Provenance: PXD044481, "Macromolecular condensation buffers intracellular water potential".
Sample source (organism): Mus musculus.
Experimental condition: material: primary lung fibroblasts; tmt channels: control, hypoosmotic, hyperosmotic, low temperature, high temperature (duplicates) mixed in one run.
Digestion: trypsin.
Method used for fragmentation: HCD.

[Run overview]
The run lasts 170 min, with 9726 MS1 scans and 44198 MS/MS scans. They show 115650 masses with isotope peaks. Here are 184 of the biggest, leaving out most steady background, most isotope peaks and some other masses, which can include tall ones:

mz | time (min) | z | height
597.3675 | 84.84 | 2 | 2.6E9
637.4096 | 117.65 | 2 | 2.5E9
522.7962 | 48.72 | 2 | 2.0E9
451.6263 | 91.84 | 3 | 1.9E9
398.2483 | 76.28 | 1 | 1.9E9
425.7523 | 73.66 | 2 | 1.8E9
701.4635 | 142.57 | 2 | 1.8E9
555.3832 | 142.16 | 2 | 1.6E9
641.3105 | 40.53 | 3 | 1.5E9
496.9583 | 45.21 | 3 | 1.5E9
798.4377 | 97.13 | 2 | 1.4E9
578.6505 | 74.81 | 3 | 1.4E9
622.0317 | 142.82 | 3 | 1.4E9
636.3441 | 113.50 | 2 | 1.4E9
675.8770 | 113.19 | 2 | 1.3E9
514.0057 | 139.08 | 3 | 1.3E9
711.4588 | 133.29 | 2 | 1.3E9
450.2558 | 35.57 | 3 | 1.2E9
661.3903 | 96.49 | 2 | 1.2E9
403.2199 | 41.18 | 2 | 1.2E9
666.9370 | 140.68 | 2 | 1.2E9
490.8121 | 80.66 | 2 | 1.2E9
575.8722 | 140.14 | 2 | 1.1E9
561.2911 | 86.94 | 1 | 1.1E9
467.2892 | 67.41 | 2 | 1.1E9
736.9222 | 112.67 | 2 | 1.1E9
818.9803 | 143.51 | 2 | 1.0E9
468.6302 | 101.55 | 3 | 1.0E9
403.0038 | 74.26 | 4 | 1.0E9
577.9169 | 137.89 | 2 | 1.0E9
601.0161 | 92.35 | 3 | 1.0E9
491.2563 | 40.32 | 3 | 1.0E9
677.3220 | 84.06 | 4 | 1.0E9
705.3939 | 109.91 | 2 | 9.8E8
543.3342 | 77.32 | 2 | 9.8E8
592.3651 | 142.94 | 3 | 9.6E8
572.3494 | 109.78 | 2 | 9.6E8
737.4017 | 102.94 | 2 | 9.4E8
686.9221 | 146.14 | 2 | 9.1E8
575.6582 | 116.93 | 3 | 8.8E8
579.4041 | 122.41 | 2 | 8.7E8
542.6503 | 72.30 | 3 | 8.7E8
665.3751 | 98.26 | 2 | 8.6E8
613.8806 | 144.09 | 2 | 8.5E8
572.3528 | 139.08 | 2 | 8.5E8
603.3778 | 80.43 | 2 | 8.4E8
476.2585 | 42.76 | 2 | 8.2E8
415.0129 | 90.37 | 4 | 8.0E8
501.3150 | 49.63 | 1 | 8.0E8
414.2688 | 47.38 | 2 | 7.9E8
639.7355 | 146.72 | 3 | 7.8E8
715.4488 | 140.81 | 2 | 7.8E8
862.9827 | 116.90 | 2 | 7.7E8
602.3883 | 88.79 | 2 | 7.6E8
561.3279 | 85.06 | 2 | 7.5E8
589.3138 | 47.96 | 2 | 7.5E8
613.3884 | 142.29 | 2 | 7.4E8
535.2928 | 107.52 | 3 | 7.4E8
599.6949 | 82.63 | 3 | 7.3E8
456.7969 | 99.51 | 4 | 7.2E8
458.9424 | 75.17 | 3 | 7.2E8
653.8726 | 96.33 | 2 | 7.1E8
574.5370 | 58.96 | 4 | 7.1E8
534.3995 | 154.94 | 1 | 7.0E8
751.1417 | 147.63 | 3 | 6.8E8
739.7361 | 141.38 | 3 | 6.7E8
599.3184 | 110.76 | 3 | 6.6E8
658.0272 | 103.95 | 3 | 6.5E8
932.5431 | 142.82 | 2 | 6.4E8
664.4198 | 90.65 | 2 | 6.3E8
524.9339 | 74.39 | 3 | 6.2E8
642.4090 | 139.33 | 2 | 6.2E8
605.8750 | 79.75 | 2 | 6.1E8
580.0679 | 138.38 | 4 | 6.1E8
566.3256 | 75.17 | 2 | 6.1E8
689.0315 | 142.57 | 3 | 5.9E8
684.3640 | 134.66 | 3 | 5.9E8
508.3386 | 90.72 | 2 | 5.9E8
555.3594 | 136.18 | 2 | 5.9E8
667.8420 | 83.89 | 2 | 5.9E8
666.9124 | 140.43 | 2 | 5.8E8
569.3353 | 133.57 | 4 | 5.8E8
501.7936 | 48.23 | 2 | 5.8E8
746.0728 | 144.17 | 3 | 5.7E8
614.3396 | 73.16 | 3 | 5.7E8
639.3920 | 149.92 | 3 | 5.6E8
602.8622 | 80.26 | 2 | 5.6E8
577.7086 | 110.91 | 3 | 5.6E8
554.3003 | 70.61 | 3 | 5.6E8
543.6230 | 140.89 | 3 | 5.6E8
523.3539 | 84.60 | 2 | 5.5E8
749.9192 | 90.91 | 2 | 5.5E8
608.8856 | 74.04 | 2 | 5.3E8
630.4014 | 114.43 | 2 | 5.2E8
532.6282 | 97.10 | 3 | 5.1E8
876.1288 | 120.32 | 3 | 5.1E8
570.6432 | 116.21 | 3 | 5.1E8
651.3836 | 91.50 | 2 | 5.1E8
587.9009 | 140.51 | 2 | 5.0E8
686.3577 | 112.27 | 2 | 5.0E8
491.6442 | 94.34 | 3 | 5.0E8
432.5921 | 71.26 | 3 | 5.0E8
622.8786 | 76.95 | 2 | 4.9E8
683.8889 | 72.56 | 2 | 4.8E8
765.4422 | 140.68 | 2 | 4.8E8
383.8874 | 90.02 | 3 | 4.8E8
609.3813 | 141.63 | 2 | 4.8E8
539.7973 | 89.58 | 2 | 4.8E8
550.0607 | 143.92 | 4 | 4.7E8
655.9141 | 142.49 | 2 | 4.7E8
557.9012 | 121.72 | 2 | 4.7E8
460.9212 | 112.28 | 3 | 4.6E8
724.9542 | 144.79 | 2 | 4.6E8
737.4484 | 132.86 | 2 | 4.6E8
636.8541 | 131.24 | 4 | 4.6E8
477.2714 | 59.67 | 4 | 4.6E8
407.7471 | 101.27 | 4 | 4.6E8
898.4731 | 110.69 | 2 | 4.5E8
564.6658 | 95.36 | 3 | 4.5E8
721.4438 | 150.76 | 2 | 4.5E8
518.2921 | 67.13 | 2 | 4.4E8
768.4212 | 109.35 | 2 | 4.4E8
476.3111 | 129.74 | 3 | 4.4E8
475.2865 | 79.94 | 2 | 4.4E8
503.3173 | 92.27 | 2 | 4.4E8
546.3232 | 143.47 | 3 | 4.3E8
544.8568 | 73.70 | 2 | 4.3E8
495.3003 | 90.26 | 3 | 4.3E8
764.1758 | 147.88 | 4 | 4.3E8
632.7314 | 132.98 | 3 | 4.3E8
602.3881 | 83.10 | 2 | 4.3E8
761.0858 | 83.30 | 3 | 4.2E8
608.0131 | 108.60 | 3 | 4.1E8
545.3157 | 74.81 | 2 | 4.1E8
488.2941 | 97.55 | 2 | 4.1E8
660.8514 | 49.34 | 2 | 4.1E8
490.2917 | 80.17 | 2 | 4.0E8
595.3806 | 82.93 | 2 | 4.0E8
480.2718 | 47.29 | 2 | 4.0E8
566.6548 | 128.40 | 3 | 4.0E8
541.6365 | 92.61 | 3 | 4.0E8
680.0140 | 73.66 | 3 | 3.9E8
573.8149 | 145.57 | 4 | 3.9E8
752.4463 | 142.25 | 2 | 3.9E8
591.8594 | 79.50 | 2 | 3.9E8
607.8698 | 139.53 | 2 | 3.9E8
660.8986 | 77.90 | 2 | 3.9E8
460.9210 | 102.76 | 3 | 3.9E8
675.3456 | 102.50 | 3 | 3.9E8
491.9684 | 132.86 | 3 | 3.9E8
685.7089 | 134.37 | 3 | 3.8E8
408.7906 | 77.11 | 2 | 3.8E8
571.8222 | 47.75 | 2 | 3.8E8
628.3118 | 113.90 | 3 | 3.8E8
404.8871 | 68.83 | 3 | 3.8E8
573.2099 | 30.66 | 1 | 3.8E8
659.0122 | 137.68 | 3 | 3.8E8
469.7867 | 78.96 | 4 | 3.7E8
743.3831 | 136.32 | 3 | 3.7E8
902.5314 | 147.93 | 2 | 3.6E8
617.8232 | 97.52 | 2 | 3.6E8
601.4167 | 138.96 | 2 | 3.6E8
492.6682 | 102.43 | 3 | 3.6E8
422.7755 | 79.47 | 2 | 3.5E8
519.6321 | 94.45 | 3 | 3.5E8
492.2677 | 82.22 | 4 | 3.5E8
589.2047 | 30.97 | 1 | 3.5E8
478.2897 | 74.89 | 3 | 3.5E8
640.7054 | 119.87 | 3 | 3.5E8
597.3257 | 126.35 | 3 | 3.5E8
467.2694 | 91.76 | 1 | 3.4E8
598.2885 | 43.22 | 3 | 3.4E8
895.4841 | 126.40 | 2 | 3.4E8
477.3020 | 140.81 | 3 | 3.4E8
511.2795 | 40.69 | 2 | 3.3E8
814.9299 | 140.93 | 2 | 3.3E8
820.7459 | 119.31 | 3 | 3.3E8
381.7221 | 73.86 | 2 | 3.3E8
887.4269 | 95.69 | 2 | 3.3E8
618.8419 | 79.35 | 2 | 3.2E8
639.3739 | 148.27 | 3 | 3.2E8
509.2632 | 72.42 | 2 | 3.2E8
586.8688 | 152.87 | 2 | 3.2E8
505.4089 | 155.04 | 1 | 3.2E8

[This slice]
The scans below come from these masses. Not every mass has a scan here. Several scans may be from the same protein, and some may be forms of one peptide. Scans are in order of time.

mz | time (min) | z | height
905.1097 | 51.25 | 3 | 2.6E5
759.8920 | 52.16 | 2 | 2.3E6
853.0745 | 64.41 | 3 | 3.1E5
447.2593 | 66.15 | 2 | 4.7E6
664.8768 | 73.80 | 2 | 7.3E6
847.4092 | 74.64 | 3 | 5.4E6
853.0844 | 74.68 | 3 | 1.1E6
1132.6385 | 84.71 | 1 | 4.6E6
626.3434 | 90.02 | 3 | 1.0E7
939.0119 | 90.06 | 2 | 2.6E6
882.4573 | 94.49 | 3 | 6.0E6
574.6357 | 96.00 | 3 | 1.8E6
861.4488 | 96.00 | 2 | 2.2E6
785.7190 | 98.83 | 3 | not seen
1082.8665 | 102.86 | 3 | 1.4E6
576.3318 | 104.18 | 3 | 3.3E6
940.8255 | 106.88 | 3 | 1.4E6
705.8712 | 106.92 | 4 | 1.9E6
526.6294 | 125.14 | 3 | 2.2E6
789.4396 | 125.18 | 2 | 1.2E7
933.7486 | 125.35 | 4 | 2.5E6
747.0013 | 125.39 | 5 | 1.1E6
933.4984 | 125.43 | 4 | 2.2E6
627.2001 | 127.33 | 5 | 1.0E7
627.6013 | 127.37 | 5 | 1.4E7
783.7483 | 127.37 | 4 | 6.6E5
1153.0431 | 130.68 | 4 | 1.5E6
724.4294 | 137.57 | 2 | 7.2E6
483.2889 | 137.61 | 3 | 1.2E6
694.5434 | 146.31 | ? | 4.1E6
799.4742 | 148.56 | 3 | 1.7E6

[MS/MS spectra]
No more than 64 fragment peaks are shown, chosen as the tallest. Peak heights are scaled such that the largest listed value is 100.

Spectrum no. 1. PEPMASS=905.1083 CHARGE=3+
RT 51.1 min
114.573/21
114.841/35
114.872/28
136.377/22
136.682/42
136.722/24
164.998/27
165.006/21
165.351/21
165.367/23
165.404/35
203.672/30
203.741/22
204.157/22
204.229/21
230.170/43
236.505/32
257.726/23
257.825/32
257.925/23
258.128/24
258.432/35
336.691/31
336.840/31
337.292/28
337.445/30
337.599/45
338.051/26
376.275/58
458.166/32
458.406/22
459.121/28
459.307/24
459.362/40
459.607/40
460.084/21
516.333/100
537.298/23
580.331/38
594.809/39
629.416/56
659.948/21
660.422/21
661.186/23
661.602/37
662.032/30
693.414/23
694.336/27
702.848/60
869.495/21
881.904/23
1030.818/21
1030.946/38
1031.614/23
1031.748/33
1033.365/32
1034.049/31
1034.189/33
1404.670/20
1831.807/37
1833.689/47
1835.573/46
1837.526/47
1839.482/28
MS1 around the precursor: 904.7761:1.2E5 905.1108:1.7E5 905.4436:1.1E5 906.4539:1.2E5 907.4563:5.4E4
Proposed peptides:
1) (+229.16)-RASVSTNQDTDENDQELGM(+15.99)K(+229.16) isolated at M+1 90%
From: 182 kDa tankyrase-1-binding protein (Tnks1bp1, P58871)
Peak identities:
- 230.170: intact tag
- 376.275: y1
- 516.333: y3-CH4SO
- 537.298: b8^2
- 580.331: y3
- 594.809: b9^2
- 629.416: y4-CH4SO
- 693.414: y4
- 694.336: b11-NH3^2
- 702.848: b11^2
- 881.904: b14^2

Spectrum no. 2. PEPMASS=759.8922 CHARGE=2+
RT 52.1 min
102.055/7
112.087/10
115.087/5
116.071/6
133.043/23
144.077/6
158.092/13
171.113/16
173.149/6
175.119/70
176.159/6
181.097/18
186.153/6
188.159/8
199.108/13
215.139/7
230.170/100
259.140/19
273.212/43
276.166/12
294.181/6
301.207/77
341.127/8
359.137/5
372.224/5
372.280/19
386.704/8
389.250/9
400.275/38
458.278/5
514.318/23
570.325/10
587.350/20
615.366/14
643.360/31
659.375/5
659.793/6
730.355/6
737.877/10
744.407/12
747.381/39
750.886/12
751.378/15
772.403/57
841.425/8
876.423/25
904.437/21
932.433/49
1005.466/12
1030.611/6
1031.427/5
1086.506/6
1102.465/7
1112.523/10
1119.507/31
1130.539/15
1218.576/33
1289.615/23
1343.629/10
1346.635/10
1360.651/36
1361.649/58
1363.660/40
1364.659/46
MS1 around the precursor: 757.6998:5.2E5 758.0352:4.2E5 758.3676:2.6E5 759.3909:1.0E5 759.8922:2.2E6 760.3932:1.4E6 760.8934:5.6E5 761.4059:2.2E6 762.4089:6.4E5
Proposed peptides:
1) (+229.16)-AVNEEC(+57.02)PTITR 99%
From: Adipocyte enhancer-binding protein 1 (Aebp1, Q640N1)
Peak identities:
- 102.055: immonium E
- 112.087: immonium R-NH3
- 133.043: immonium C(cam)
- 158.092: y1-NH3
- 171.113: int PT-CO
- 175.119: y1
- 181.097: int PT-H2O
- 199.108: int PT
- 215.139: int TI
- 230.170: intact tag
- 259.140: y2-NH3
- 273.212: a1
- 276.166: y2
- 294.181: y5^2
- 301.207: b1
- 341.127: int C(+57.02)PT-H2O
- 359.137: int C(+57.02)PT
- 372.224: y3-NH3
- 372.280: a2
- 389.250: y3
- 400.275: b2
- 514.318: b3
- 570.325: y5-NH3
- 587.350: y5
- 615.366: a4
- 643.360: b4
- 730.355: y6-NH3
- 744.407: a5
- 747.381: y6
- 750.886: precursor-H2O^2
- 751.378: precursor-NH3^2
- 772.403: b5
- 876.423: y7
- 904.437: a6
- 932.433: b6
- 1005.466: y8
- 1112.523: b8-H2O
- 1119.507: y9
- 1130.539: b8
- 1218.576: y10

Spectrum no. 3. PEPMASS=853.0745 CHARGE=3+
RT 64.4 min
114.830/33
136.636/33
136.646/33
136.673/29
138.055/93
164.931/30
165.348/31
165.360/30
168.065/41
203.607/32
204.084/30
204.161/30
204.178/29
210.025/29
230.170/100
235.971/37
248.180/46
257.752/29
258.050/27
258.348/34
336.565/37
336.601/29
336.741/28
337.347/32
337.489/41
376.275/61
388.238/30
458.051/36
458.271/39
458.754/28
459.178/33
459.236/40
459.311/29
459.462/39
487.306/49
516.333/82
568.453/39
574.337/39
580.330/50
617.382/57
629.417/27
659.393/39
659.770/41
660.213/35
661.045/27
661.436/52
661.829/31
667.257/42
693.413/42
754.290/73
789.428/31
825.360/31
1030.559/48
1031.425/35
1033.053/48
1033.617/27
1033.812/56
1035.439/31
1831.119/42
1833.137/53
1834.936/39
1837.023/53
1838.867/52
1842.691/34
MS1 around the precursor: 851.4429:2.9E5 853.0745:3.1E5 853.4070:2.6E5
Proposed peptides:
1) (+229.16)-ASVSTNQDTDENDQELGM(+15.99)K(+229.16) isolated at M+1 85%
From: 182 kDa tankyrase-1-binding protein (Tnks1bp1, P58871)
Peak identities:
- 230.170: intact tag
- 376.275: y1
- 388.238: b2
- 459.311: a3
- 487.306: b3
- 516.333: y3-CH4SO
- 574.337: b4
- 580.330: y3
- 629.417: y4-CH4SO
- 693.413: y4
- 789.428: b6

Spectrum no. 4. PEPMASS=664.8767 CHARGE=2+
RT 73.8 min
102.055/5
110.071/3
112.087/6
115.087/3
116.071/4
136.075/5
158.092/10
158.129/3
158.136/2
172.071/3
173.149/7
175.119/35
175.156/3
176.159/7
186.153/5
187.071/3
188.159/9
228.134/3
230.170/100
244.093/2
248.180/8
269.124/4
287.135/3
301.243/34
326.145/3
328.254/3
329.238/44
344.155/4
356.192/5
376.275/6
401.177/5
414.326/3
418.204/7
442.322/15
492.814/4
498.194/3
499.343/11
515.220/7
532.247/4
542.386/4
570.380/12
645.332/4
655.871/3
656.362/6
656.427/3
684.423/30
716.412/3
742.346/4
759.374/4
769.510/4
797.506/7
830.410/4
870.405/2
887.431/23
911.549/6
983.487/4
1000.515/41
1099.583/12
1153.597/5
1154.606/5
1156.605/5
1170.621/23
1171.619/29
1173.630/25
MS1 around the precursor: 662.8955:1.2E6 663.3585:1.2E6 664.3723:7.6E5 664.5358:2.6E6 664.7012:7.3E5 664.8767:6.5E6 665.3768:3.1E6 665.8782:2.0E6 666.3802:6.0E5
Proposed peptides:
1) (+229.16)-VLGANLNGGER 99%
From: Adipocyte enhancer-binding protein 1 (Aebp1, Q640N1)
Peak identities:
- 102.055: immonium E
- 112.087: immonium R-NH3
- 158.092: y1-NH3
- 172.071: int NG
- 175.119: y1
- 187.071: int GE
- 228.134: int NL
- 230.170: intact tag
- 244.093: int GGE
- 287.135: y2-NH3
- 301.243: a1
- 329.238: b1
- 344.155: y3-NH3
- 356.192: int LGAN
- 401.177: y4-NH3
- 414.326: a2
- 418.204: y4
- 442.322: b2
- 499.343: b3
- 515.220: y5-NH3
- 532.247: y5
- 542.386: a4
- 570.380: b4
- 645.332: y6
- 655.871: precursor-H2O^2
- 656.362: precursor-NH3^2
- 656.427: a5
- 684.423: b5
- 742.346: y7-NH3
- 759.374: y7
- 769.510: a6
- 797.506: b6
- 830.410: y8
- 870.405: y9-NH3
- 887.431: y9
- 911.549: b7
- 983.487: y10-NH3
- 1000.515: y10

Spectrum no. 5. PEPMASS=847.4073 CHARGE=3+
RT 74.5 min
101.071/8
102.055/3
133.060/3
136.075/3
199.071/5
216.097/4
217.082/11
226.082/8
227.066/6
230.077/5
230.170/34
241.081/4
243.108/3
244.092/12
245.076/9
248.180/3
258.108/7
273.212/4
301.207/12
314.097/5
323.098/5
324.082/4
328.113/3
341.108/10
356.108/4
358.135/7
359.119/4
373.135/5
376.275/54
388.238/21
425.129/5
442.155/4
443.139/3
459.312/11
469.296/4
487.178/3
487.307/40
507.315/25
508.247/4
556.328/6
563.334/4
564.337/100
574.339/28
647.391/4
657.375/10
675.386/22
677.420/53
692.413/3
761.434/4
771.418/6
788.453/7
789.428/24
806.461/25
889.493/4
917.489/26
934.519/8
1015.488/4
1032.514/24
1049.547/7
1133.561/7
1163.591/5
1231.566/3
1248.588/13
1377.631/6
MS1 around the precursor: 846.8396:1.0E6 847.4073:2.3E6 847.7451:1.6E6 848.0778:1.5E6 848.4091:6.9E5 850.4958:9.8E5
Proposed peptides:
1) (+229.16)-ASVSTNQDTDENDQELGMK(+229.16) 99%
From: 182 kDa tankyrase-1-binding protein (Tnks1bp1, P58871)
Peak identities:
- 101.071: immonium Q
- 102.055: immonium E
- 199.071: int DT-H2O
- 216.097: int TN
- 217.082: int DT
- 227.066: int DE-H2O
- 230.077: int ND
- 230.170: intact tag
- 243.108: int NQ
- 244.092: int QD
- 245.076: int DE
- 258.108: int QE
- 273.212: a1
- 301.207: b1
- 341.108: int DEN-H2O
- 358.135: int NQD
- 359.119: int DEN
- 373.135: int DQE
- 376.275: y1
- 388.238: b2
- 459.312: a3
- 469.296: b3-H2O
- 487.178: int ENDQ
- 487.307: b3
- 507.315: y2
- 556.328: b4-H2O
- 564.337: y3
- 574.339: b4
- 647.391: a5
- 657.375: b5-H2O
- 675.386: b5
- 677.420: y4
- 761.434: a6
- 771.418: b6-H2O
- 788.453: y5-H2O
- 789.428: b6
- 806.461: y5
- 889.493: a7
- 917.489: b7
- 934.519: y6
- 1015.488: b8-NH3
- 1032.514: b8
- 1049.547: y7
- 1133.561: b9
- 1163.591: y8
- 1231.566: b10-NH3
- 1248.588: b10
- 1377.631: b11

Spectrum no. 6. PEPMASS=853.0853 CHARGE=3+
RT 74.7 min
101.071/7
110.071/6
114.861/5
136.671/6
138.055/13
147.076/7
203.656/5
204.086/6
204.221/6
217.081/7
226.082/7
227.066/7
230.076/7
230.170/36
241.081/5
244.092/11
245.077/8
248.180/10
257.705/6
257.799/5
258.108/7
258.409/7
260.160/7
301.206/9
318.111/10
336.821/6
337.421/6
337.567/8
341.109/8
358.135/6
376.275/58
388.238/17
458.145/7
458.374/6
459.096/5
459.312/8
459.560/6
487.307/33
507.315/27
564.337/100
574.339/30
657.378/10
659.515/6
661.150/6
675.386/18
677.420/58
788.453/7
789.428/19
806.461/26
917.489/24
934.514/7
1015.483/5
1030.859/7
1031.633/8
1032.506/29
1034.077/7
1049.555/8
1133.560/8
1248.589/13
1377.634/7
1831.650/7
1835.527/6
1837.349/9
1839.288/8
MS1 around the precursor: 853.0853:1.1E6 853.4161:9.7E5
Proposed peptides:
1) (+229.16)-ASVSTNQDTDENDQELGM(+15.99)K(+229.16) isolated at M+1 85%
From: 182 kDa tankyrase-1-binding protein (Tnks1bp1, P58871)
Peak identities:
- 101.071: immonium Q
- 230.170: intact tag
- 301.206: b1
- 358.135: int NQD
- 376.275: y1
- 388.238: b2
- 459.312: a3
- 487.307: b3
- 574.339: b4
- 657.378: b5-H2O
- 675.386: b5
- 789.428: b6
- 917.489: b7
- 1015.483: b8-NH3
- 1032.506: b8
- 1133.560: b9
- 1248.589: b10
- 1377.634: b11

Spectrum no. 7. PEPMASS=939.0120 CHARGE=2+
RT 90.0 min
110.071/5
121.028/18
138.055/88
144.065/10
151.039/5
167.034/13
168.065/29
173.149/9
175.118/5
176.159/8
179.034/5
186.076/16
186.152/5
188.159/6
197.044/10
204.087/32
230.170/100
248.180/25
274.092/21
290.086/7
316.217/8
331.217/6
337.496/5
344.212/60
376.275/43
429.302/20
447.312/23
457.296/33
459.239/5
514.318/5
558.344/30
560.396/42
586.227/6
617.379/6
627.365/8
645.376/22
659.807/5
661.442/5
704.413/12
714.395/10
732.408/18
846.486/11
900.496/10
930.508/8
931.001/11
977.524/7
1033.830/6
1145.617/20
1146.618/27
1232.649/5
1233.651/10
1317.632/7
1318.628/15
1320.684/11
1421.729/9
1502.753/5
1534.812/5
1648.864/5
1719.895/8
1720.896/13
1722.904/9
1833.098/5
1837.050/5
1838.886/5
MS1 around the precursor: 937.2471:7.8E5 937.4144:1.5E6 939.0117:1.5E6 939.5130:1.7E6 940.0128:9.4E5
Proposed peptides:
1) (+229.16)-NLTSSPAMNGDLAK(+229.16) 99%
From: 182 kDa tankyrase-1-binding protein (Tnks1bp1, P58871)
Peak identities:
- 230.170: intact tag
- 316.217: a1
- 344.212: b1
- 376.275: y1
- 429.302: a2
- 447.312: y2
- 457.296: b2
- 558.344: b3
- 560.396: y3
- 586.227: int PAMNGD
- 617.379: a4
- 627.365: b4-H2O
- 645.376: b4
- 704.413: a5
- 714.395: b5-H2O
- 732.408: b5
- 846.486: y6
- 900.496: b7
- 977.524: y7
- 1145.617: y9
- 1146.618: y9+i
- 1232.649: y10
- 1317.632: b11

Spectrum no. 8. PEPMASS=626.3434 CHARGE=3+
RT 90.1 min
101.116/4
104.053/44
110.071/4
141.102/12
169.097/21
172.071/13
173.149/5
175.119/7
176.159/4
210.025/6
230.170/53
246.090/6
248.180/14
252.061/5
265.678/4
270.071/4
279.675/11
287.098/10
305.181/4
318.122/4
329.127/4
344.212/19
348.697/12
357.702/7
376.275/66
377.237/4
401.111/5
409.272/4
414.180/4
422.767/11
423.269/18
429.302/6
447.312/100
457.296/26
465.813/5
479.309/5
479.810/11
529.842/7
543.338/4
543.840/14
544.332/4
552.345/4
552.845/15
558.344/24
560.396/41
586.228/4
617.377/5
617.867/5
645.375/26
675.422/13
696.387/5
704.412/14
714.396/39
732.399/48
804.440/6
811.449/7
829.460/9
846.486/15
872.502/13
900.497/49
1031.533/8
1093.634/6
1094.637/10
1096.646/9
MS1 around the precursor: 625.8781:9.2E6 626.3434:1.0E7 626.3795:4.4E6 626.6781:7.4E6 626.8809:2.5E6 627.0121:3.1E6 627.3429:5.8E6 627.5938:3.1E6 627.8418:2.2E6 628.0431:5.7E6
Same neutral mass as scan 7, at another charge and at about the same time. Recurring here: scan 7's b2, b3, b4, b7, y1, y2, y3 and y6.
Proposed peptides:
1) (+229.16)-NLTSSPAMNGDLAK(+229.16) 99%
From: 182 kDa tankyrase-1-binding protein (Tnks1bp1, P58871)
Peak identities:
- 104.053: immonium M
- 141.102: int PA-CO
- 169.097: int PA
- 172.071: int NG
- 230.170: intact tag
- 246.090: int MN
- 287.098: int NGD
- 344.212: b1
- 376.275: y1
- 414.180: int PAMN
- 429.302: a2
- 447.312: y2
- 457.296: b2
- 558.344: b3
- 560.396: y3
- 586.228: int PAMNGD
- 617.377: a4
- 645.375: b4
- 675.422: y4
- 714.396: b5-H2O
- 811.449: b6-H2O
- 829.460: b6
- 846.486: y6
- 872.502: a7
- 900.497: b7
- 1031.533: b8

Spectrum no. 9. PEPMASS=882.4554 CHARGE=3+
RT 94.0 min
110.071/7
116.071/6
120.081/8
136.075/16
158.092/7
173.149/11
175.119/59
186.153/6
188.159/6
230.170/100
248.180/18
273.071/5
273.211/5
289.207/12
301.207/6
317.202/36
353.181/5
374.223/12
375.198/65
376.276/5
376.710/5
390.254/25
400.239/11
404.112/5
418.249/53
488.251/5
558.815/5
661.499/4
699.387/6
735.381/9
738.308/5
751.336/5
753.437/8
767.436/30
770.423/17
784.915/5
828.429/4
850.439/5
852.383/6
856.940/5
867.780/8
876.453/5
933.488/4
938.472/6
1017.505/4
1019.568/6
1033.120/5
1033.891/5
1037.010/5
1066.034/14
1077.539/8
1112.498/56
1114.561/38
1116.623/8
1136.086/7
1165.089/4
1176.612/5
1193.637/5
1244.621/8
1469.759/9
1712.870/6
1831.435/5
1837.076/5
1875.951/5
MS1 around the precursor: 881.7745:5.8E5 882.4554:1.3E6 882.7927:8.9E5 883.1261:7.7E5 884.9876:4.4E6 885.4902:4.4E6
Proposed peptides:
1) (+229.16)-STPPSAYGSVK(+229.16)PYTNFDAER 99%
From: Annexin A2 (Anxa2, P07356)
Peak identities:
- 120.081: immonium F
- 136.075: immonium Y
- 158.092: y1-NH3
- 175.119: y1
- 230.170: intact tag
- 289.207: a1
- 317.202: b1
- 353.181: int PPSA
- 375.198: y3
- 390.254: a2
- 400.239: b2-H2O
- 418.249: b2
- 699.387: b5
- 735.381: y10^2
- 738.308: int PYTNFD
- 751.336: y6
- 767.436: b11^2
- 770.423: b6
- 784.915: y11^2
- 828.429: y12^2
- 852.383: y7
- 856.940: y13^2
- 876.453: precursor-H2O^3
- 933.488: b7
- 938.472: y14^2
- 1017.505: y16^2
- 1066.034: y17^2
- 1077.539: b9
- 1112.498: y9
- 1114.561: y18^2
- 1136.086: b17^2
- 1165.089: y19^2
- 1176.612: b10
- 1469.759: y10
- 1712.870: y13
- 1875.951: y14

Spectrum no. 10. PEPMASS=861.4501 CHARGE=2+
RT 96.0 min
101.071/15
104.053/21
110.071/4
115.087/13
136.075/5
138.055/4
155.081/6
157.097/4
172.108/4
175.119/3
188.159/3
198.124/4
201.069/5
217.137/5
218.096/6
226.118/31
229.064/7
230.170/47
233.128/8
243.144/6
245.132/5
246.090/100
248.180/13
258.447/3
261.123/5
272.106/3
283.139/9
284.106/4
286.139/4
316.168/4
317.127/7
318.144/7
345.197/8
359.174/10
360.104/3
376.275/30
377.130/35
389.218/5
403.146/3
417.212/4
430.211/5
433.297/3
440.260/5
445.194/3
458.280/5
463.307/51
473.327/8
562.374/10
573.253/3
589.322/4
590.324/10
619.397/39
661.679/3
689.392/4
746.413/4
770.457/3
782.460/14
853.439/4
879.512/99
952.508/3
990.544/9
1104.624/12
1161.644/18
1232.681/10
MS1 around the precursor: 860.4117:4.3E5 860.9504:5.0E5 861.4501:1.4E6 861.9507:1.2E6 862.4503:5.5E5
Proposed peptides:
1) MNMLAGPQPYGVSK(+229.16) 99%
From: 182 kDa tankyrase-1-binding protein (Tnks1bp1, P58871)
Peak identities:
- 101.071: immonium Q
- 104.053: immonium M
- 136.075: immonium Y
- 155.081: int GP
- 157.097: int GV
- 198.124: int PQ-CO
- 217.137: int ML-CO
- 218.096: a2
- 226.118: int PQ
- 229.064: b2-NH3
- 230.170: intact tag
- 233.128: int PY-CO
- 245.132: int ML
- 246.090: b2
- 261.123: int PY
- 283.139: int GPQ
- 316.168: int MLA
- 318.144: int PYG
- 359.174: int NML
- 360.104: b3-NH3
- 376.275: y1
- 377.130: b3
- 417.212: int PYGV
- 430.211: int NMLA
- 463.307: y2
- 562.374: y3
- 619.397: y4
- 782.460: y5
- 879.512: y6
- 990.544: y7-NH3
- 1104.624: y8
- 1161.644: y9
- 1232.681: y10

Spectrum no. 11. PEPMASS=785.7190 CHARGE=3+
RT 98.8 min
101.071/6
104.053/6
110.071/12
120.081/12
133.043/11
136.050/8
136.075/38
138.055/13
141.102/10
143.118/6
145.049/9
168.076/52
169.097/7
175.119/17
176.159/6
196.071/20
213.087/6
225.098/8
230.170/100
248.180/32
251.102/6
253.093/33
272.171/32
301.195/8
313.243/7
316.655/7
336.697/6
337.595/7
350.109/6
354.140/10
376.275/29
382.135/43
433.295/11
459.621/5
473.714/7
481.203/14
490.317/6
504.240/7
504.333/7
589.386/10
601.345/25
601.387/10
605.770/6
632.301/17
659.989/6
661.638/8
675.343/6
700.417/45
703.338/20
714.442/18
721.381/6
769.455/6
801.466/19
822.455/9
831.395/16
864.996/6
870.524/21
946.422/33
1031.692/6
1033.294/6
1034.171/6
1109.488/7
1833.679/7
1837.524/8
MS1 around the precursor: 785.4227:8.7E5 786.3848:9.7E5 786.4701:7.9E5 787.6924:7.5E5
Proposed peptides:
1) (+229.16)-GGC(+57.02)QAQDYTSGMGIVN(-17.03)GAK(+229.16) 75%
From: Adipocyte enhancer-binding protein 1 (Aebp1, Q640N1), if the peptide is right
Peak identities:
- 101.071: immonium Q
- 104.053: immonium M
- 133.043: immonium C(cam)
- 136.075: immonium Y
- 230.170: intact tag
- 376.275: y1
- 504.240: b3
- 504.333: y3
- 601.345: y4
- 632.301: b4
- 675.343: a5
- 700.417: y5
- 703.338: b5
- 831.395: b6
- 870.524: y7
- 946.422: b7
- 1109.488: b8

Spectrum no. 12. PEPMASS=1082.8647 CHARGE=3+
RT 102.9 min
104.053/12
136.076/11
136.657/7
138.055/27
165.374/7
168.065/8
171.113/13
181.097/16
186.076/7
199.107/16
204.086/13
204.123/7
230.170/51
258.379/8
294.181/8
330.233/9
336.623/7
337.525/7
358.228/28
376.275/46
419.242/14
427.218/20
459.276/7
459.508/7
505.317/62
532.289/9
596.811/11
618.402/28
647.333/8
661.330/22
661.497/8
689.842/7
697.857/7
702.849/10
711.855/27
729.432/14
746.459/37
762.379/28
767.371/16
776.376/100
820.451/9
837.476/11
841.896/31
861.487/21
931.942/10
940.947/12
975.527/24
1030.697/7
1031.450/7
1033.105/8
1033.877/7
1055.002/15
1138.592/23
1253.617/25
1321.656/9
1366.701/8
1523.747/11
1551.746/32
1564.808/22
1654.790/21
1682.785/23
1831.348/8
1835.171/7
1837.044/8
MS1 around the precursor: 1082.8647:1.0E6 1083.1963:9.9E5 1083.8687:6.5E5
Proposed peptides:
1) (+229.16)-QPRPEPEEETEMPTLDYNDQIEK(+229.16) 99%
From: Adipocyte enhancer-binding protein 1 (Aebp1, Q640N1)
Peak identities:
- 104.053: immonium M
- 136.076: immonium Y
- 171.113: int PT-CO
- 181.097: int PT-H2O
- 199.107: int PT
- 230.170: intact tag
- 330.233: a1
- 358.228: b1
- 376.275: y1
- 419.242: b5^2
- 427.218: int PTLD
- 505.317: y2
- 532.289: b7^2
- 596.811: b8^2
- 618.402: y3
- 661.330: b9^2
- 702.849: b10-H2O^2
- 711.855: b10^2
- 729.432: y4-NH3
- 746.459: y4
- 767.371: b11-H2O^2
- 776.376: b11^2
- 820.451: b5-NH3
- 837.476: b5
- 841.896: b12^2
- 861.487: y5
- 931.942: b14-H2O^2
- 940.947: b14^2
- 975.527: y6
- 1055.002: b16^2
- 1138.592: y7
- 1253.617: y8
- 1321.656: b9
- 1366.701: y9
- 1523.747: a11
- 1551.746: b11
- 1564.808: y11
- 1654.790: a12
- 1682.785: b12

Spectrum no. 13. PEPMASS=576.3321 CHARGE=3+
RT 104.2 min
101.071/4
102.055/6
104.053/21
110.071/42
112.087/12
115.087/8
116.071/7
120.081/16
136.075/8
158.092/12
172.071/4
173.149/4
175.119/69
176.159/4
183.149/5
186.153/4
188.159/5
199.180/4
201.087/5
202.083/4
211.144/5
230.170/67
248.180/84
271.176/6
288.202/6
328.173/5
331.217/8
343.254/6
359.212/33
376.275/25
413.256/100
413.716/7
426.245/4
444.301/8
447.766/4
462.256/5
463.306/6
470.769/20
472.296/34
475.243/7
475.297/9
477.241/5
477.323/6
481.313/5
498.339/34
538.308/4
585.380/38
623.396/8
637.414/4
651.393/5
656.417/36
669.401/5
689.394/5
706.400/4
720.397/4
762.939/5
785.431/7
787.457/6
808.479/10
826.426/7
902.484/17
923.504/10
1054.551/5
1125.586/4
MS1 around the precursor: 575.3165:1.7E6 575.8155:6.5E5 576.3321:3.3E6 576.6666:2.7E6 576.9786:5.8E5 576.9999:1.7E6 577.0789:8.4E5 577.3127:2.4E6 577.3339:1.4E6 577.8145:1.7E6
Proposed peptides:
1) (+229.16)-EILAMN(+0.98)GNRPILR 99%
From: Adipocyte enhancer-binding protein 1 (Aebp1, Q640N1)
Peak identities:
- 102.055: immonium E
- 104.053: immonium M
- 112.087: immonium R-NH3
- 158.092: y1-NH3
- 172.071: int GN
- 175.119: y1
- 183.149: int PI-CO
- 211.144: int PI
- 230.170: intact tag
- 271.176: y2-NH3
- 288.202: y2
- 328.173: int GNR
- 331.217: a1
- 359.212: b1
- 413.256: y7^2
- 444.301: a2
- 462.256: y8-NH3^2
- 470.769: y8^2
- 472.296: b2
- 481.313: y4-NH3
- 498.339: y4
- 585.380: b3
- 637.414: y5-NH3
- 656.417: b4
- 720.397: b11^2
- 787.457: b5
- 808.479: y7-NH3
- 902.484: b6
- 923.504: y8-NH3
- 1054.551: y9-NH3
- 1125.586: y10-NH3

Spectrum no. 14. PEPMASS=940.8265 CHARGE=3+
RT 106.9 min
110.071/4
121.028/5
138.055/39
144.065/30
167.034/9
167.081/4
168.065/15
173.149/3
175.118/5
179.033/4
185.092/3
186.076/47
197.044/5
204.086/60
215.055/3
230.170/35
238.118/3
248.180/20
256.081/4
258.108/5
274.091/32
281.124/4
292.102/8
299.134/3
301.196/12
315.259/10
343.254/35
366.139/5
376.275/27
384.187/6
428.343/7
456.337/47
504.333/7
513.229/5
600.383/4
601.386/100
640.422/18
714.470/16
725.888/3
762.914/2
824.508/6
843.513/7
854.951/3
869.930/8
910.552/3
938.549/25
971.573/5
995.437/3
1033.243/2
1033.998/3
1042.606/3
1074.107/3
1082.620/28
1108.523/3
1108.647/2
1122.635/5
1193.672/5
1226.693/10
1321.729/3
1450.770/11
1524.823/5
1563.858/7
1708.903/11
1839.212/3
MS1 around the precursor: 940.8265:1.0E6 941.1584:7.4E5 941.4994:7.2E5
Proposed peptides:
1) (+229.16)-LLPSPSNPSAQELPQK(+229.16), carrying O-linked sugar of composition HexNAc1Hex1NeuAc1 (+656.228 Da) at an undetermined site 90%
From: Adipocyte enhancer-binding protein 1 (Aebp1, Q640N1)
Peak identities:
- 138.055: HexNAc fragment oxonium
- 144.065: HexNAc fragment oxonium
- 167.081: int PS-H2O
- 168.065: HexNAc-2H2O oxonium
- 185.092: int PS
- 186.076: HexNAc-H2O oxonium
- 204.086: HexNAc oxonium
- 230.170: intact tag
- 258.108: int QE
- 274.091: NeuAc-H2O oxonium
- 281.124: int PSN-H2O
- 292.102: NeuAc oxonium
- 299.134: int PSN
- 301.196: y3^2
- 315.259: a1
- 343.254: b1
- 366.139: HexHexNAc oxonium
- 376.275: y1
- 384.187: int PSAQ
- 428.343: a2
- 456.337: b2
- 504.333: y2
- 513.229: int PSAQE
- 601.386: y3
- 640.422: b4
- 714.470: y4
- 762.914: y12^2
- 824.508: b6
- 843.513: y5
- 854.951: y14^2
- 910.552: a7
- 938.549: b7
- 971.573: y6
- 1042.606: y7
- 1082.620: Y0^2
- 1122.635: b9
- 1193.672: b10
- 1226.693: y9
- 1321.729: b11
- 1450.770: b12
- 1524.823: y12
- 1563.858: b13
- 1708.903: y14

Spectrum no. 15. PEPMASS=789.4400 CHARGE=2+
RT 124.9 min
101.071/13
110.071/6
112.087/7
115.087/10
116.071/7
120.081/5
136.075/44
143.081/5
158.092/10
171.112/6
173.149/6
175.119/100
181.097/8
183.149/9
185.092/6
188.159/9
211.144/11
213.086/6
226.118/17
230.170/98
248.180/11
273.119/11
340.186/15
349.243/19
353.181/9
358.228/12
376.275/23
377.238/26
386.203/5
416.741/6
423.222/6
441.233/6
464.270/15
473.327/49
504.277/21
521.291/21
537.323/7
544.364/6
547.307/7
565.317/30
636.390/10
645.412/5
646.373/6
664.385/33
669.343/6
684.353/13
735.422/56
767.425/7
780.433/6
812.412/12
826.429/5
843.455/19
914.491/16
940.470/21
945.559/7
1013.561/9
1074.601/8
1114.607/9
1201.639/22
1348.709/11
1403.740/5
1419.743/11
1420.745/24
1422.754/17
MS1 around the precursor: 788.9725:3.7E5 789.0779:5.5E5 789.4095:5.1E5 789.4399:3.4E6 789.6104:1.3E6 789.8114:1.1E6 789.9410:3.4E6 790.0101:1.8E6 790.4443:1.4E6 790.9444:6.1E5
Proposed peptides:
1) (+229.16)-FSTVAPLETLDR 99%
From: Adipocyte enhancer-binding protein 1 (Aebp1, Q640N1)
Peak identities:
- 112.087: immonium R-NH3
- 120.081: immonium F
- 158.092: y1-NH3
- 171.112: int VA
- 175.119: y1
- 183.149: int PL-CO
- 211.144: int PL
- 230.170: intact tag
- 273.119: y2-NH3
- 340.186: int PLE
- 349.243: a1
- 377.238: b1
- 386.203: y3-NH3
- 441.233: int PLET
- 464.270: b2
- 504.277: y4
- 537.323: a3
- 547.307: b3-H2O
- 565.317: b3
- 636.390: a4
- 646.373: b4-H2O
- 664.385: b4
- 669.343: int PLETLD
- 735.422: b5
- 780.433: precursor-H2O^2
- 826.429: y7-NH3
- 843.455: y7
- 914.491: y8
- 945.559: b7
- 1013.561: y9
- 1074.601: b8
- 1114.607: y10
- 1201.639: y11

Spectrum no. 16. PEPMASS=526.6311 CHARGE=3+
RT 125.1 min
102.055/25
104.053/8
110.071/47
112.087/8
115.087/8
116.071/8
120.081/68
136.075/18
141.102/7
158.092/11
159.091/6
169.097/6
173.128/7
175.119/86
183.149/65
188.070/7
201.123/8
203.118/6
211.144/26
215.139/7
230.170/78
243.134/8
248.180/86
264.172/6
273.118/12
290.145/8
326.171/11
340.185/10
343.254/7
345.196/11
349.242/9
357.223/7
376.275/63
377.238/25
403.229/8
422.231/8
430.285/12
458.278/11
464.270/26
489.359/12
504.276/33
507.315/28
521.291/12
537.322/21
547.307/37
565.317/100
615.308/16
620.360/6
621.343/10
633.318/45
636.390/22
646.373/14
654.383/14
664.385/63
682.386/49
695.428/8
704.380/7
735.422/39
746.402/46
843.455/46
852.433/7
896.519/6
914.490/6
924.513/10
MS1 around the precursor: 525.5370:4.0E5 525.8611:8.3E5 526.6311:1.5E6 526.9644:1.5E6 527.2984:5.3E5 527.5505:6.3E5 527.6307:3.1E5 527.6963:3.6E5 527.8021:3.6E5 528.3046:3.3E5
Same neutral mass as scan 15, at another charge and at about the same time. The peaks in common include that scan's b2, b3, b4, b5, y1, y4, y7 and y8.
Proposed peptides:
1) (+229.16)-FSTVAPLETLDR 99%
From: Adipocyte enhancer-binding protein 1 (Aebp1, Q640N1)
Peak identities:
- 102.055: immonium E
- 112.087: immonium R-NH3
- 120.081: immonium F
- 141.102: int AP-CO
- 158.092: y1-NH3
- 169.097: int AP
- 173.128: int TV-CO
- 175.119: y1
- 183.149: int PL-CO
- 201.123: int TV
- 211.144: int PL
- 215.139: int TL
- 230.170: intact tag
- 243.134: int LE
- 273.118: y2-NH3
- 290.145: y2
- 340.185: int PLE
- 349.242: a1
- 377.238: b1
- 403.229: y3
- 422.231: y7^2
- 464.270: b2
- 504.276: y4
- 537.322: a3
- 547.307: b3-H2O
- 565.317: b3
- 615.308: y5-H2O
- 633.318: y5
- 636.390: a4
- 646.373: b4-H2O
- 664.385: b4
- 735.422: b5
- 746.402: y6
- 843.455: y7
- 914.490: y8

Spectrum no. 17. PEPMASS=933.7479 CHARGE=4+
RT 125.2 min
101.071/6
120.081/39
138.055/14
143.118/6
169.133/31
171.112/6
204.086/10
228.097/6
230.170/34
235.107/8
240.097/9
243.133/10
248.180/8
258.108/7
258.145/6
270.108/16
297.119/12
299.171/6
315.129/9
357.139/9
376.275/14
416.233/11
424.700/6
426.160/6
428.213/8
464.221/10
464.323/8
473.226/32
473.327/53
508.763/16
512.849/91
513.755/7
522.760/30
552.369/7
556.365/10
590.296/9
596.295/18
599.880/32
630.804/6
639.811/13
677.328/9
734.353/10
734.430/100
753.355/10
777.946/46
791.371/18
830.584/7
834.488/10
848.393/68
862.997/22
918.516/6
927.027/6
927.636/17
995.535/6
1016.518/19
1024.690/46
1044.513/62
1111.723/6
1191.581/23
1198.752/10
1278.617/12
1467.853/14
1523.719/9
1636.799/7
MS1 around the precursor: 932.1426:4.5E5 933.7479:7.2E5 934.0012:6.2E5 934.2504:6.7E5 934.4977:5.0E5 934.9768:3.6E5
Proposed peptides:
1) (+229.16)-ADSSSGGGPVFSSTGILEQGLSPGDSSPPK(+229.16)PK(+229.16) isolated at M+1 99%
From: Rho GTPase-activating protein 17 (Arhgap17, Q3UIA2)
Peak identities:
- 101.071: immonium Q
- 120.081: immonium F
- 143.118: int GI-CO
- 171.112: int GI
- 230.170: intact tag
- 235.107: int FS
- 240.097: int EQ-H2O
- 243.133: int LE
- 258.108: int EQ
- 258.145: int GLS
- 270.108: int PGD
- 297.119: int EQG-H2O
- 299.171: int QGL
- 315.129: int EQG
- 357.139: int SPGD
- 376.275: y1
- 416.233: b2
- 428.213: int LEQG
- 464.323: y4^2
- 473.327: y2
- 512.849: y5^2
- 552.369: int PPK(+229.16)
- 556.365: y6^2
- 590.296: b4
- 599.880: y7^2
- 677.328: b5
- 734.353: b6
- 734.430: y10^2
- 777.946: y11^2
- 791.371: b7
- 830.584: y3
- 834.488: y12^2
- 848.393: b8
- 862.997: y13^2
- 918.516: y14-NH3^2
- 927.027: y14^2
- 927.636: y4
- 1016.518: a10
- 1024.690: y5
- 1044.513: b10
- 1111.723: y6
- 1191.581: b11
- 1198.752: y7
- 1278.617: b12
- 1467.853: y10
- 1523.719: b15
- 1636.799: b16

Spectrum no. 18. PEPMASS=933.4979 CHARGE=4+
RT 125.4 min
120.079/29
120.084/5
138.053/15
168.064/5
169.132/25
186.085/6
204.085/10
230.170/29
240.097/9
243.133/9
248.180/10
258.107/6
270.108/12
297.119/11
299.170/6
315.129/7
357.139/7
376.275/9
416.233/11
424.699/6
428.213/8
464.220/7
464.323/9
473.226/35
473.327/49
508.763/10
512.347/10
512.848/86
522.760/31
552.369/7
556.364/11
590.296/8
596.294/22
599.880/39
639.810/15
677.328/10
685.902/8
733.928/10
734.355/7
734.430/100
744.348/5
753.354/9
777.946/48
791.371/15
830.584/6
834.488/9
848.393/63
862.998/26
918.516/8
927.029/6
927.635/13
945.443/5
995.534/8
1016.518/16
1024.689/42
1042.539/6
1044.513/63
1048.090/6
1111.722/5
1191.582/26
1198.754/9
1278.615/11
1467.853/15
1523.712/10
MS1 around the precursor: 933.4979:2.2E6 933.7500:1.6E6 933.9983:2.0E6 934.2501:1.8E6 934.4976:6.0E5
Proposed peptides:
1) (+229.16)-ADSSSGGGPVFSSTGILEQGLSPGDSSPPK(+229.16)PK(+229.16) 99%
From: Rho GTPase-activating protein 17 (Arhgap17, Q3UIA2)
Peak identities:
- 120.079: immonium F
- 186.085: int QG
- 230.170: intact tag
- 240.097: int EQ-H2O
- 243.133: int LE
- 258.107: int EQ
- 270.108: int PGD
- 297.119: int EQG-H2O
- 299.170: int QGL
- 315.129: int EQG
- 357.139: int SPGD
- 376.275: y1
- 416.233: b2
- 428.213: int LEQG
- 464.323: y4^2
- 473.327: y2
- 512.848: y5^2
- 552.369: int PPK(+229.16)
- 556.364: y6^2
- 590.296: b4
- 599.880: y7^2
- 677.328: b5
- 685.902: y9^2
- 734.355: b6
- 734.430: y10^2
- 777.946: y11^2
- 791.371: b7
- 830.584: y3
- 834.488: y12^2
- 848.393: b8
- 862.998: y13^2
- 918.516: y14-NH3^2
- 927.029: y14^2
- 927.635: y4
- 945.443: b9
- 1016.518: a10
- 1024.689: y5
- 1044.513: b10
- 1048.090: y16^2
- 1111.722: y6
- 1191.582: b11
- 1198.754: y7
- 1278.615: b12
- 1467.853: y10
- 1523.712: b15

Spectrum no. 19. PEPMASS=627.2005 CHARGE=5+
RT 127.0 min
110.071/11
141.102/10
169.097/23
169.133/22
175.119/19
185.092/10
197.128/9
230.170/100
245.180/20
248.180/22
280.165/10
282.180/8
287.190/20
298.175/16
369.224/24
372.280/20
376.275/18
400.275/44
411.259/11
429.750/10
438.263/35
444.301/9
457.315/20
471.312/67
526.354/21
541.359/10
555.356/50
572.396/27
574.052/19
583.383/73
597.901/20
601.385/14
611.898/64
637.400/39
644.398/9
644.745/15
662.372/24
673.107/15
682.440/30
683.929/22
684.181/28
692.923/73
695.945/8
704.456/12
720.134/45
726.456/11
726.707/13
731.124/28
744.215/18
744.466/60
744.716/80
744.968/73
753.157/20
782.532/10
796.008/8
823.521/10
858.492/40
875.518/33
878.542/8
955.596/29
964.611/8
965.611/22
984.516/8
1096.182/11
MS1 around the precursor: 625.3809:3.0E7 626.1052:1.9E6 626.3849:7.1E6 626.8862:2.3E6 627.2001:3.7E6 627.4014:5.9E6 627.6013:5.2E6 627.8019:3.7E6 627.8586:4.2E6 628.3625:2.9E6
Proposed peptides:
1) (+229.16)-GLPSK(+229.16)PALPAK(+229.16)PSLLVPVGPRPPR 99%
From: 182 kDa tankyrase-1-binding protein (Tnks1bp1, P58871)
Peak identities:
- 141.102: int PA-CO
- 169.097: int PA
- 169.133: int VP-CO
- 175.119: y1
- 185.092: int PS
- 197.128: int VP
- 230.170: intact tag
- 280.165: int LPS-H2O
- 282.180: int PAL
- 287.190: b1
- 298.175: int LPS
- 369.224: y3
- 372.280: a2
- 400.275: b2
- 411.259: int PSLL
- 429.750: y8-NH3^2
- 438.263: y8^2
- 471.312: b5^2
- 526.354: int K(+229.16)PA
- 555.356: b7^2
- 583.383: b11^3
- 611.898: b8^2
- 637.400: y16^3
- 644.398: y12^2
- 644.745: b13^3
- 662.372: y6-NH3
- 682.440: b14^3
- 692.923: y13^2
- 695.945: b10^2
- 720.134: b15^3
- 731.124: y19^3
- 753.157: b16^3
- 823.521: int PSK(+229.16)PAL
- 858.492: y8-NH3
- 875.518: y8
- 955.596: y16^2
- 1096.182: y19^2

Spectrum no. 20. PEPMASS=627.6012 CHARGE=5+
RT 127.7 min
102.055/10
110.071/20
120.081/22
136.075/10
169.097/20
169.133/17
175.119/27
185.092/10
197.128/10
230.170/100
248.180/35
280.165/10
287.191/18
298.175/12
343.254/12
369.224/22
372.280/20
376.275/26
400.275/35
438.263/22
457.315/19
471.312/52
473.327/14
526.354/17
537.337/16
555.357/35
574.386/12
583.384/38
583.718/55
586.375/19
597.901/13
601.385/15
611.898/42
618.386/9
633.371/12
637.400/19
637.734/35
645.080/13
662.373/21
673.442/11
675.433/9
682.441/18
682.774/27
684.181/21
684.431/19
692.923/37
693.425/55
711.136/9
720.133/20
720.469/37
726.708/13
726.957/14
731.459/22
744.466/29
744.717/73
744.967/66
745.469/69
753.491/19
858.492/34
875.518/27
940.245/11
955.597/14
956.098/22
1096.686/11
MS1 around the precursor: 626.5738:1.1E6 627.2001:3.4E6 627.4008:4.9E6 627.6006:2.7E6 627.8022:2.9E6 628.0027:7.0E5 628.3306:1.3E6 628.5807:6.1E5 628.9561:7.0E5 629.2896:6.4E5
Proposed peptides:
1) (+229.16)-GLPSK(+229.16)PALPAK(+229.16)PSLLVPVGPRPPR isolated at M+2 90%
From: 182 kDa tankyrase-1-binding protein (Tnks1bp1, P58871)
Peak identities:
- 175.119: y1
- 230.170: intact tag
- 280.165: int LPS-H2O
- 287.191: b1
- 298.175: int LPS
- 369.224: y3
- 372.280: a2
- 400.275: b2
- 438.263: y8^2
- 471.312: b5^2
- 526.354: int K(+229.16)PA
- 555.357: b7^2
- 583.384: b11^3
- 583.718: b11^3+i
- 611.898: b8^2
- 637.400: y16^3
- 637.734: y16^3+i
- 662.373: y6-NH3
- 682.441: b14^3
- 682.774: b14^3+i
- 692.923: y13^2
- 693.425: y13^2+i
- 720.133: b15^3
- 720.469: b15^3+i
- 858.492: y8-NH3
- 875.518: y8
- 955.597: y16^2
- 956.098: y16^2+i

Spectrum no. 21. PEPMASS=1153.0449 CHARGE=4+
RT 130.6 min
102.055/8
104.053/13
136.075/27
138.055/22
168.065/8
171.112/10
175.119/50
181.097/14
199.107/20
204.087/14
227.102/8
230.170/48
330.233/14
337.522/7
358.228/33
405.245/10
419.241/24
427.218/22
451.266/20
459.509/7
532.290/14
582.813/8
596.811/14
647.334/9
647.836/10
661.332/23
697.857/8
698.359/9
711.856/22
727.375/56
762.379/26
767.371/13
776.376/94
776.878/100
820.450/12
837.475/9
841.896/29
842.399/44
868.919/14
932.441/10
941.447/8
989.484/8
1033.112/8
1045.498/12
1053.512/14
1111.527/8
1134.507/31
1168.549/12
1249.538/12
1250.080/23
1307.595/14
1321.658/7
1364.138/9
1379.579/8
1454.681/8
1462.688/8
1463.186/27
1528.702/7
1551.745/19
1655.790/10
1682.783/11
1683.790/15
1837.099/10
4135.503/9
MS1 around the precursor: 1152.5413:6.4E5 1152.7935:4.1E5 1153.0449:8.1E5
Proposed peptides:
1) (+229.16)-QPRPEPEEETEMPTLDYN(+0.98)DQIEK(+229.16)EDYEDFEYIR isolated at M+2 60%
2) (+229.16)-QPRPEPEEETEMPTLDYNDQIEK(+229.16)EDYEDFEYIR isolated at M+3 25%
3) (+229.16)-QPRPEPEEETEMPTLDYNDQ(+0.98)IEK(+229.16)EDYEDFEYIR isolated at M+2 5%
The extra dalton could be deamidation or an isotope peak.
From: Adipocyte enhancer-binding protein 1 (Aebp1, Q640N1)
Peak identities for the leading candidate:
- 102.055: immonium E
- 104.053: immonium M
- 136.075: immonium Y
- 171.112: int PT-CO
- 175.119: y1
- 181.097: int PT-H2O
- 199.107: int PT
- 227.102: int PE
- 230.170: intact tag
- 330.233: a1
- 358.228: b1
- 419.241: b5^2
- 427.218: int PTLD
- 451.266: y3
- 532.290: b7^2
- 596.811: b8^2
- 661.332: b9^2
- 711.856: b10^2
- 727.375: y5
- 767.371: b11-H2O^2
- 776.376: b11^2
- 776.878: b11^2+i
- 820.450: b5-NH3
- 837.475: b5
- 841.896: b12^2
- 842.399: y6
- 932.441: b14-NH3^2
- 989.484: y13^2
- 1053.512: y14^2
- 1134.507: y8
- 1168.549: y16^2
- 1249.538: y9
- 1250.080: y17^2
- 1307.595: y18^2
- 1321.658: b9
- 1364.138: y19^2
- 1463.186: y21^2
- 1528.702: y22^2
- 1551.745: b11
- 1682.783: b12
- 1683.790: b12+i

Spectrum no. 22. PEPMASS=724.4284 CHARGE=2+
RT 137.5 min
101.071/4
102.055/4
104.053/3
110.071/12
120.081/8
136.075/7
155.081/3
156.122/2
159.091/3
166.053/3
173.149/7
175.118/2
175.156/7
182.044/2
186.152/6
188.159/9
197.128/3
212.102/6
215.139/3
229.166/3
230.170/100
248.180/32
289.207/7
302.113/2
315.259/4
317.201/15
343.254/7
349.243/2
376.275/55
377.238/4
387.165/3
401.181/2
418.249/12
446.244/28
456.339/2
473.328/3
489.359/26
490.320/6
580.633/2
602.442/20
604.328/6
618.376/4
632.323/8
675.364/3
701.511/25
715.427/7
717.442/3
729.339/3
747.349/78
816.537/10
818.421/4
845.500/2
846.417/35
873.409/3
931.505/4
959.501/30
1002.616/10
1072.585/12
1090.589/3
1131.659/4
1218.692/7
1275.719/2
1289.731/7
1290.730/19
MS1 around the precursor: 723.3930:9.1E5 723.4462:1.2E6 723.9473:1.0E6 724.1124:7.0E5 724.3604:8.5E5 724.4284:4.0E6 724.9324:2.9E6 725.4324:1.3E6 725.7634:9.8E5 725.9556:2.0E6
Proposed peptides:
1) (+229.16)-SEWDVLLK(+229.16) 99%
From: S-adenosylmethionine decarboxylase proenzyme 1 (Amd1, P0DMN7) (or a close relative)
Peak identities:
- 102.055: immonium E
- 159.091: immonium W
- 230.170: intact tag
- 289.207: a1
- 302.113: int WD
- 317.201: b1
- 376.275: y1
- 401.181: int WDV
- 418.249: a2
- 446.244: b2
- 489.359: y2
- 602.442: y3
- 604.328: a3
- 632.323: b3
- 701.511: y4
- 715.427: precursor-H2O^2
- 729.339: b4-H2O
- 747.349: b4
- 816.537: y5
- 818.421: a5
- 846.417: b5
- 931.505: a6
- 959.501: b6
- 1002.616: y6
- 1072.585: b7
- 1131.659: y7

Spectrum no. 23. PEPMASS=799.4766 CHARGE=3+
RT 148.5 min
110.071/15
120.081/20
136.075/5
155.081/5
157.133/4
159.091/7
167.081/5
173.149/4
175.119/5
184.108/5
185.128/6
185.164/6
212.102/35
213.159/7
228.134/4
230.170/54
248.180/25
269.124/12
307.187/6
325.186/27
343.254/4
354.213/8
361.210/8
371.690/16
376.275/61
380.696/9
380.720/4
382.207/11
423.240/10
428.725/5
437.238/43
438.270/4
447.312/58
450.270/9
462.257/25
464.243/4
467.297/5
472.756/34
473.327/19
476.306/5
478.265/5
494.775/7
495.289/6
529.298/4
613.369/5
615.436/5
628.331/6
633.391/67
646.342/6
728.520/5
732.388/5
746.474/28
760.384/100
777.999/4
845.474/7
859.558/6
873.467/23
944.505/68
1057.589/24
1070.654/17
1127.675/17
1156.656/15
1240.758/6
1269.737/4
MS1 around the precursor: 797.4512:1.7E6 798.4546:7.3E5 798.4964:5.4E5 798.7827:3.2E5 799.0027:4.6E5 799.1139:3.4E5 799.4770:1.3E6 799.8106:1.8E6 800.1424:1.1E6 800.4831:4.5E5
Proposed peptides:
1) (+229.16)-MTPSNIAIVLGPNLLWAK(+229.16) 99%
From: Rho GTPase-activating protein 17 (Arhgap17, Q3UIA2)
Peak identities:
- 155.081: int GP
- 157.133: int IA-CO
- 159.091: immonium W
- 184.108: int PN-CO
- 185.128: int IA
- 185.164: int IV-CO
- 212.102: int PN
- 213.159: int IV
- 228.134: int NI
- 230.170: intact tag
- 269.124: int GPN
- 325.186: int PNL
- 361.210: b1
- 376.275: y1
- 382.207: int LGPN
- 438.270: int PNLL
- 447.312: y2
- 462.257: b2
- 613.369: y15^3
- 628.331: b4-H2O
- 633.391: y3
- 646.342: b4
- 732.388: a5
- 746.474: y4
- 760.384: b5
- 845.474: a6
- 859.558: y5
- 873.467: b6
- 944.505: b7
- 1057.589: b8
- 1070.654: y7
- 1127.675: y8
- 1156.656: b9
- 1240.758: y9
- 1269.737: b10

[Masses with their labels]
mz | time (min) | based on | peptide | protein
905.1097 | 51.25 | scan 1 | (+229.16)-RASVSTNQDTDENDQELGM(+15.99)K(+229.16) isolated at M+1 | Tnks1bp1
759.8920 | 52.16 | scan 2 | (+229.16)-AVNEEC(+57.02)PTITR | Aebp1
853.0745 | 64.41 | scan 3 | (+229.16)-ASVSTNQDTDENDQELGM(+15.99)K(+229.16) isolated at M+1 | Tnks1bp1
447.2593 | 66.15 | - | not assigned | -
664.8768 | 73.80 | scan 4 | (+229.16)-VLGANLNGGER | Aebp1
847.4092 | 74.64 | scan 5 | (+229.16)-ASVSTNQDTDENDQELGMK(+229.16) | Tnks1bp1
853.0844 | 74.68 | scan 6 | (+229.16)-ASVSTNQDTDENDQELGM(+15.99)K(+229.16) isolated at M+1 | Tnks1bp1
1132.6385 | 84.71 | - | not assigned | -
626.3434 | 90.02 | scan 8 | (+229.16)-NLTSSPAMNGDLAK(+229.16) | Tnks1bp1
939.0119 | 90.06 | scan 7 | (+229.16)-NLTSSPAMNGDLAK(+229.16) | Tnks1bp1
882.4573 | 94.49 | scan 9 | (+229.16)-STPPSAYGSVK(+229.16)PYTNFDAER | Anxa2
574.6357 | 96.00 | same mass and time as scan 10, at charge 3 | MNMLAGPQPYGVSK(+229.16) | Tnks1bp1
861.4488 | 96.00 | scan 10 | MNMLAGPQPYGVSK(+229.16) | Tnks1bp1
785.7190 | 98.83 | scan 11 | (+229.16)-GGC(+57.02)QAQDYTSGMGIVN(-17.03)GAK(+229.16) (uncertain) | Aebp1, if the peptide is right
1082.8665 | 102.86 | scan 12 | (+229.16)-QPRPEPEEETEMPTLDYNDQIEK(+229.16) | Aebp1
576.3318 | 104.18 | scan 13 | (+229.16)-EILAMN(+0.98)GNRPILR | Aebp1
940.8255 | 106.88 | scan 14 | (+229.16)-LLPSPSNPSAQELPQK(+229.16), carrying O-linked sugar of composition HexNAc1Hex1NeuAc1 (+656.228 Da) at an undetermined site | Aebp1
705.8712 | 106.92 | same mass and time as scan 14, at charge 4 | (+229.16)-LLPSPSNPSAQELPQK(+229.16), carrying O-linked sugar of composition HexNAc1Hex1NeuAc1 (+656.228 Da) at an undetermined site | Aebp1
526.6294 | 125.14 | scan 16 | (+229.16)-FSTVAPLETLDR | Aebp1
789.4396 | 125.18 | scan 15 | (+229.16)-FSTVAPLETLDR | Aebp1
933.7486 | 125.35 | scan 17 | (+229.16)-ADSSSGGGPVFSSTGILEQGLSPGDSSPPK(+229.16)PK(+229.16) isolated at M+1 | Arhgap17
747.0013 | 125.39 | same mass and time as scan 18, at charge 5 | (+229.16)-ADSSSGGGPVFSSTGILEQGLSPGDSSPPK(+229.16)PK(+229.16) | Arhgap17
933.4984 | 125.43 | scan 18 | (+229.16)-ADSSSGGGPVFSSTGILEQGLSPGDSSPPK(+229.16)PK(+229.16) | Arhgap17
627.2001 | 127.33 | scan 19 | (+229.16)-GLPSK(+229.16)PALPAK(+229.16)PSLLVPVGPRPPR | Tnks1bp1
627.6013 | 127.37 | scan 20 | (+229.16)-GLPSK(+229.16)PALPAK(+229.16)PSLLVPVGPRPPR isolated at M+2 | Tnks1bp1
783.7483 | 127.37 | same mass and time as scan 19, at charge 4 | (+229.16)-GLPSK(+229.16)PALPAK(+229.16)PSLLVPVGPRPPR | Tnks1bp1
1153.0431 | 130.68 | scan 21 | (+229.16)-QPRPEPEEETEMPTLDYN(+0.98)DQIEK(+229.16)EDYEDFEYIR isolated at M+2 (uncertain) | Aebp1
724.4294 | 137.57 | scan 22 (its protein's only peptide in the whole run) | (+229.16)-SEWDVLLK(+229.16) | Amd1 (or a close relative) (rests on one peptide)
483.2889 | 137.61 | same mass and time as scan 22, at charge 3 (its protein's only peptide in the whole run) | (+229.16)-SEWDVLLK(+229.16) | Amd1 (or a close relative) (rests on one peptide)
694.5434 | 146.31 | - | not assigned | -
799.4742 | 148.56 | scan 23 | (+229.16)-MTPSNIAIVLGPNLLWAK(+229.16) | Arhgap17

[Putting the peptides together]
- Scans 1, 3, 5, 6, 7, 8, 10, 19 and 20: 5 peptides of 182 kDa tankyrase-1-binding protein (Tnks1bp1, P58871). These scans cover residues 46-69, 81-94, 243-256 and 885-904 of its 1720 residues.
- Scans 2, 4, 12, 13, 14, 15, 16 and 21: 7 peptides of Adipocyte enhancer-binding protein 1 (Aebp1, Q640N1). These scans cover residues 167-194, 216-248, 567-577, 748-758 and 983-995 of its 1128 residues. Scan 11 may belong here too.
- Scans 17, 18 and 23: 2 peptides of Rho GTPase-activating protein 17 (Arhgap17, Q3UIA2). These scans cover residues 394-411 and 549-580 of its 846 residues.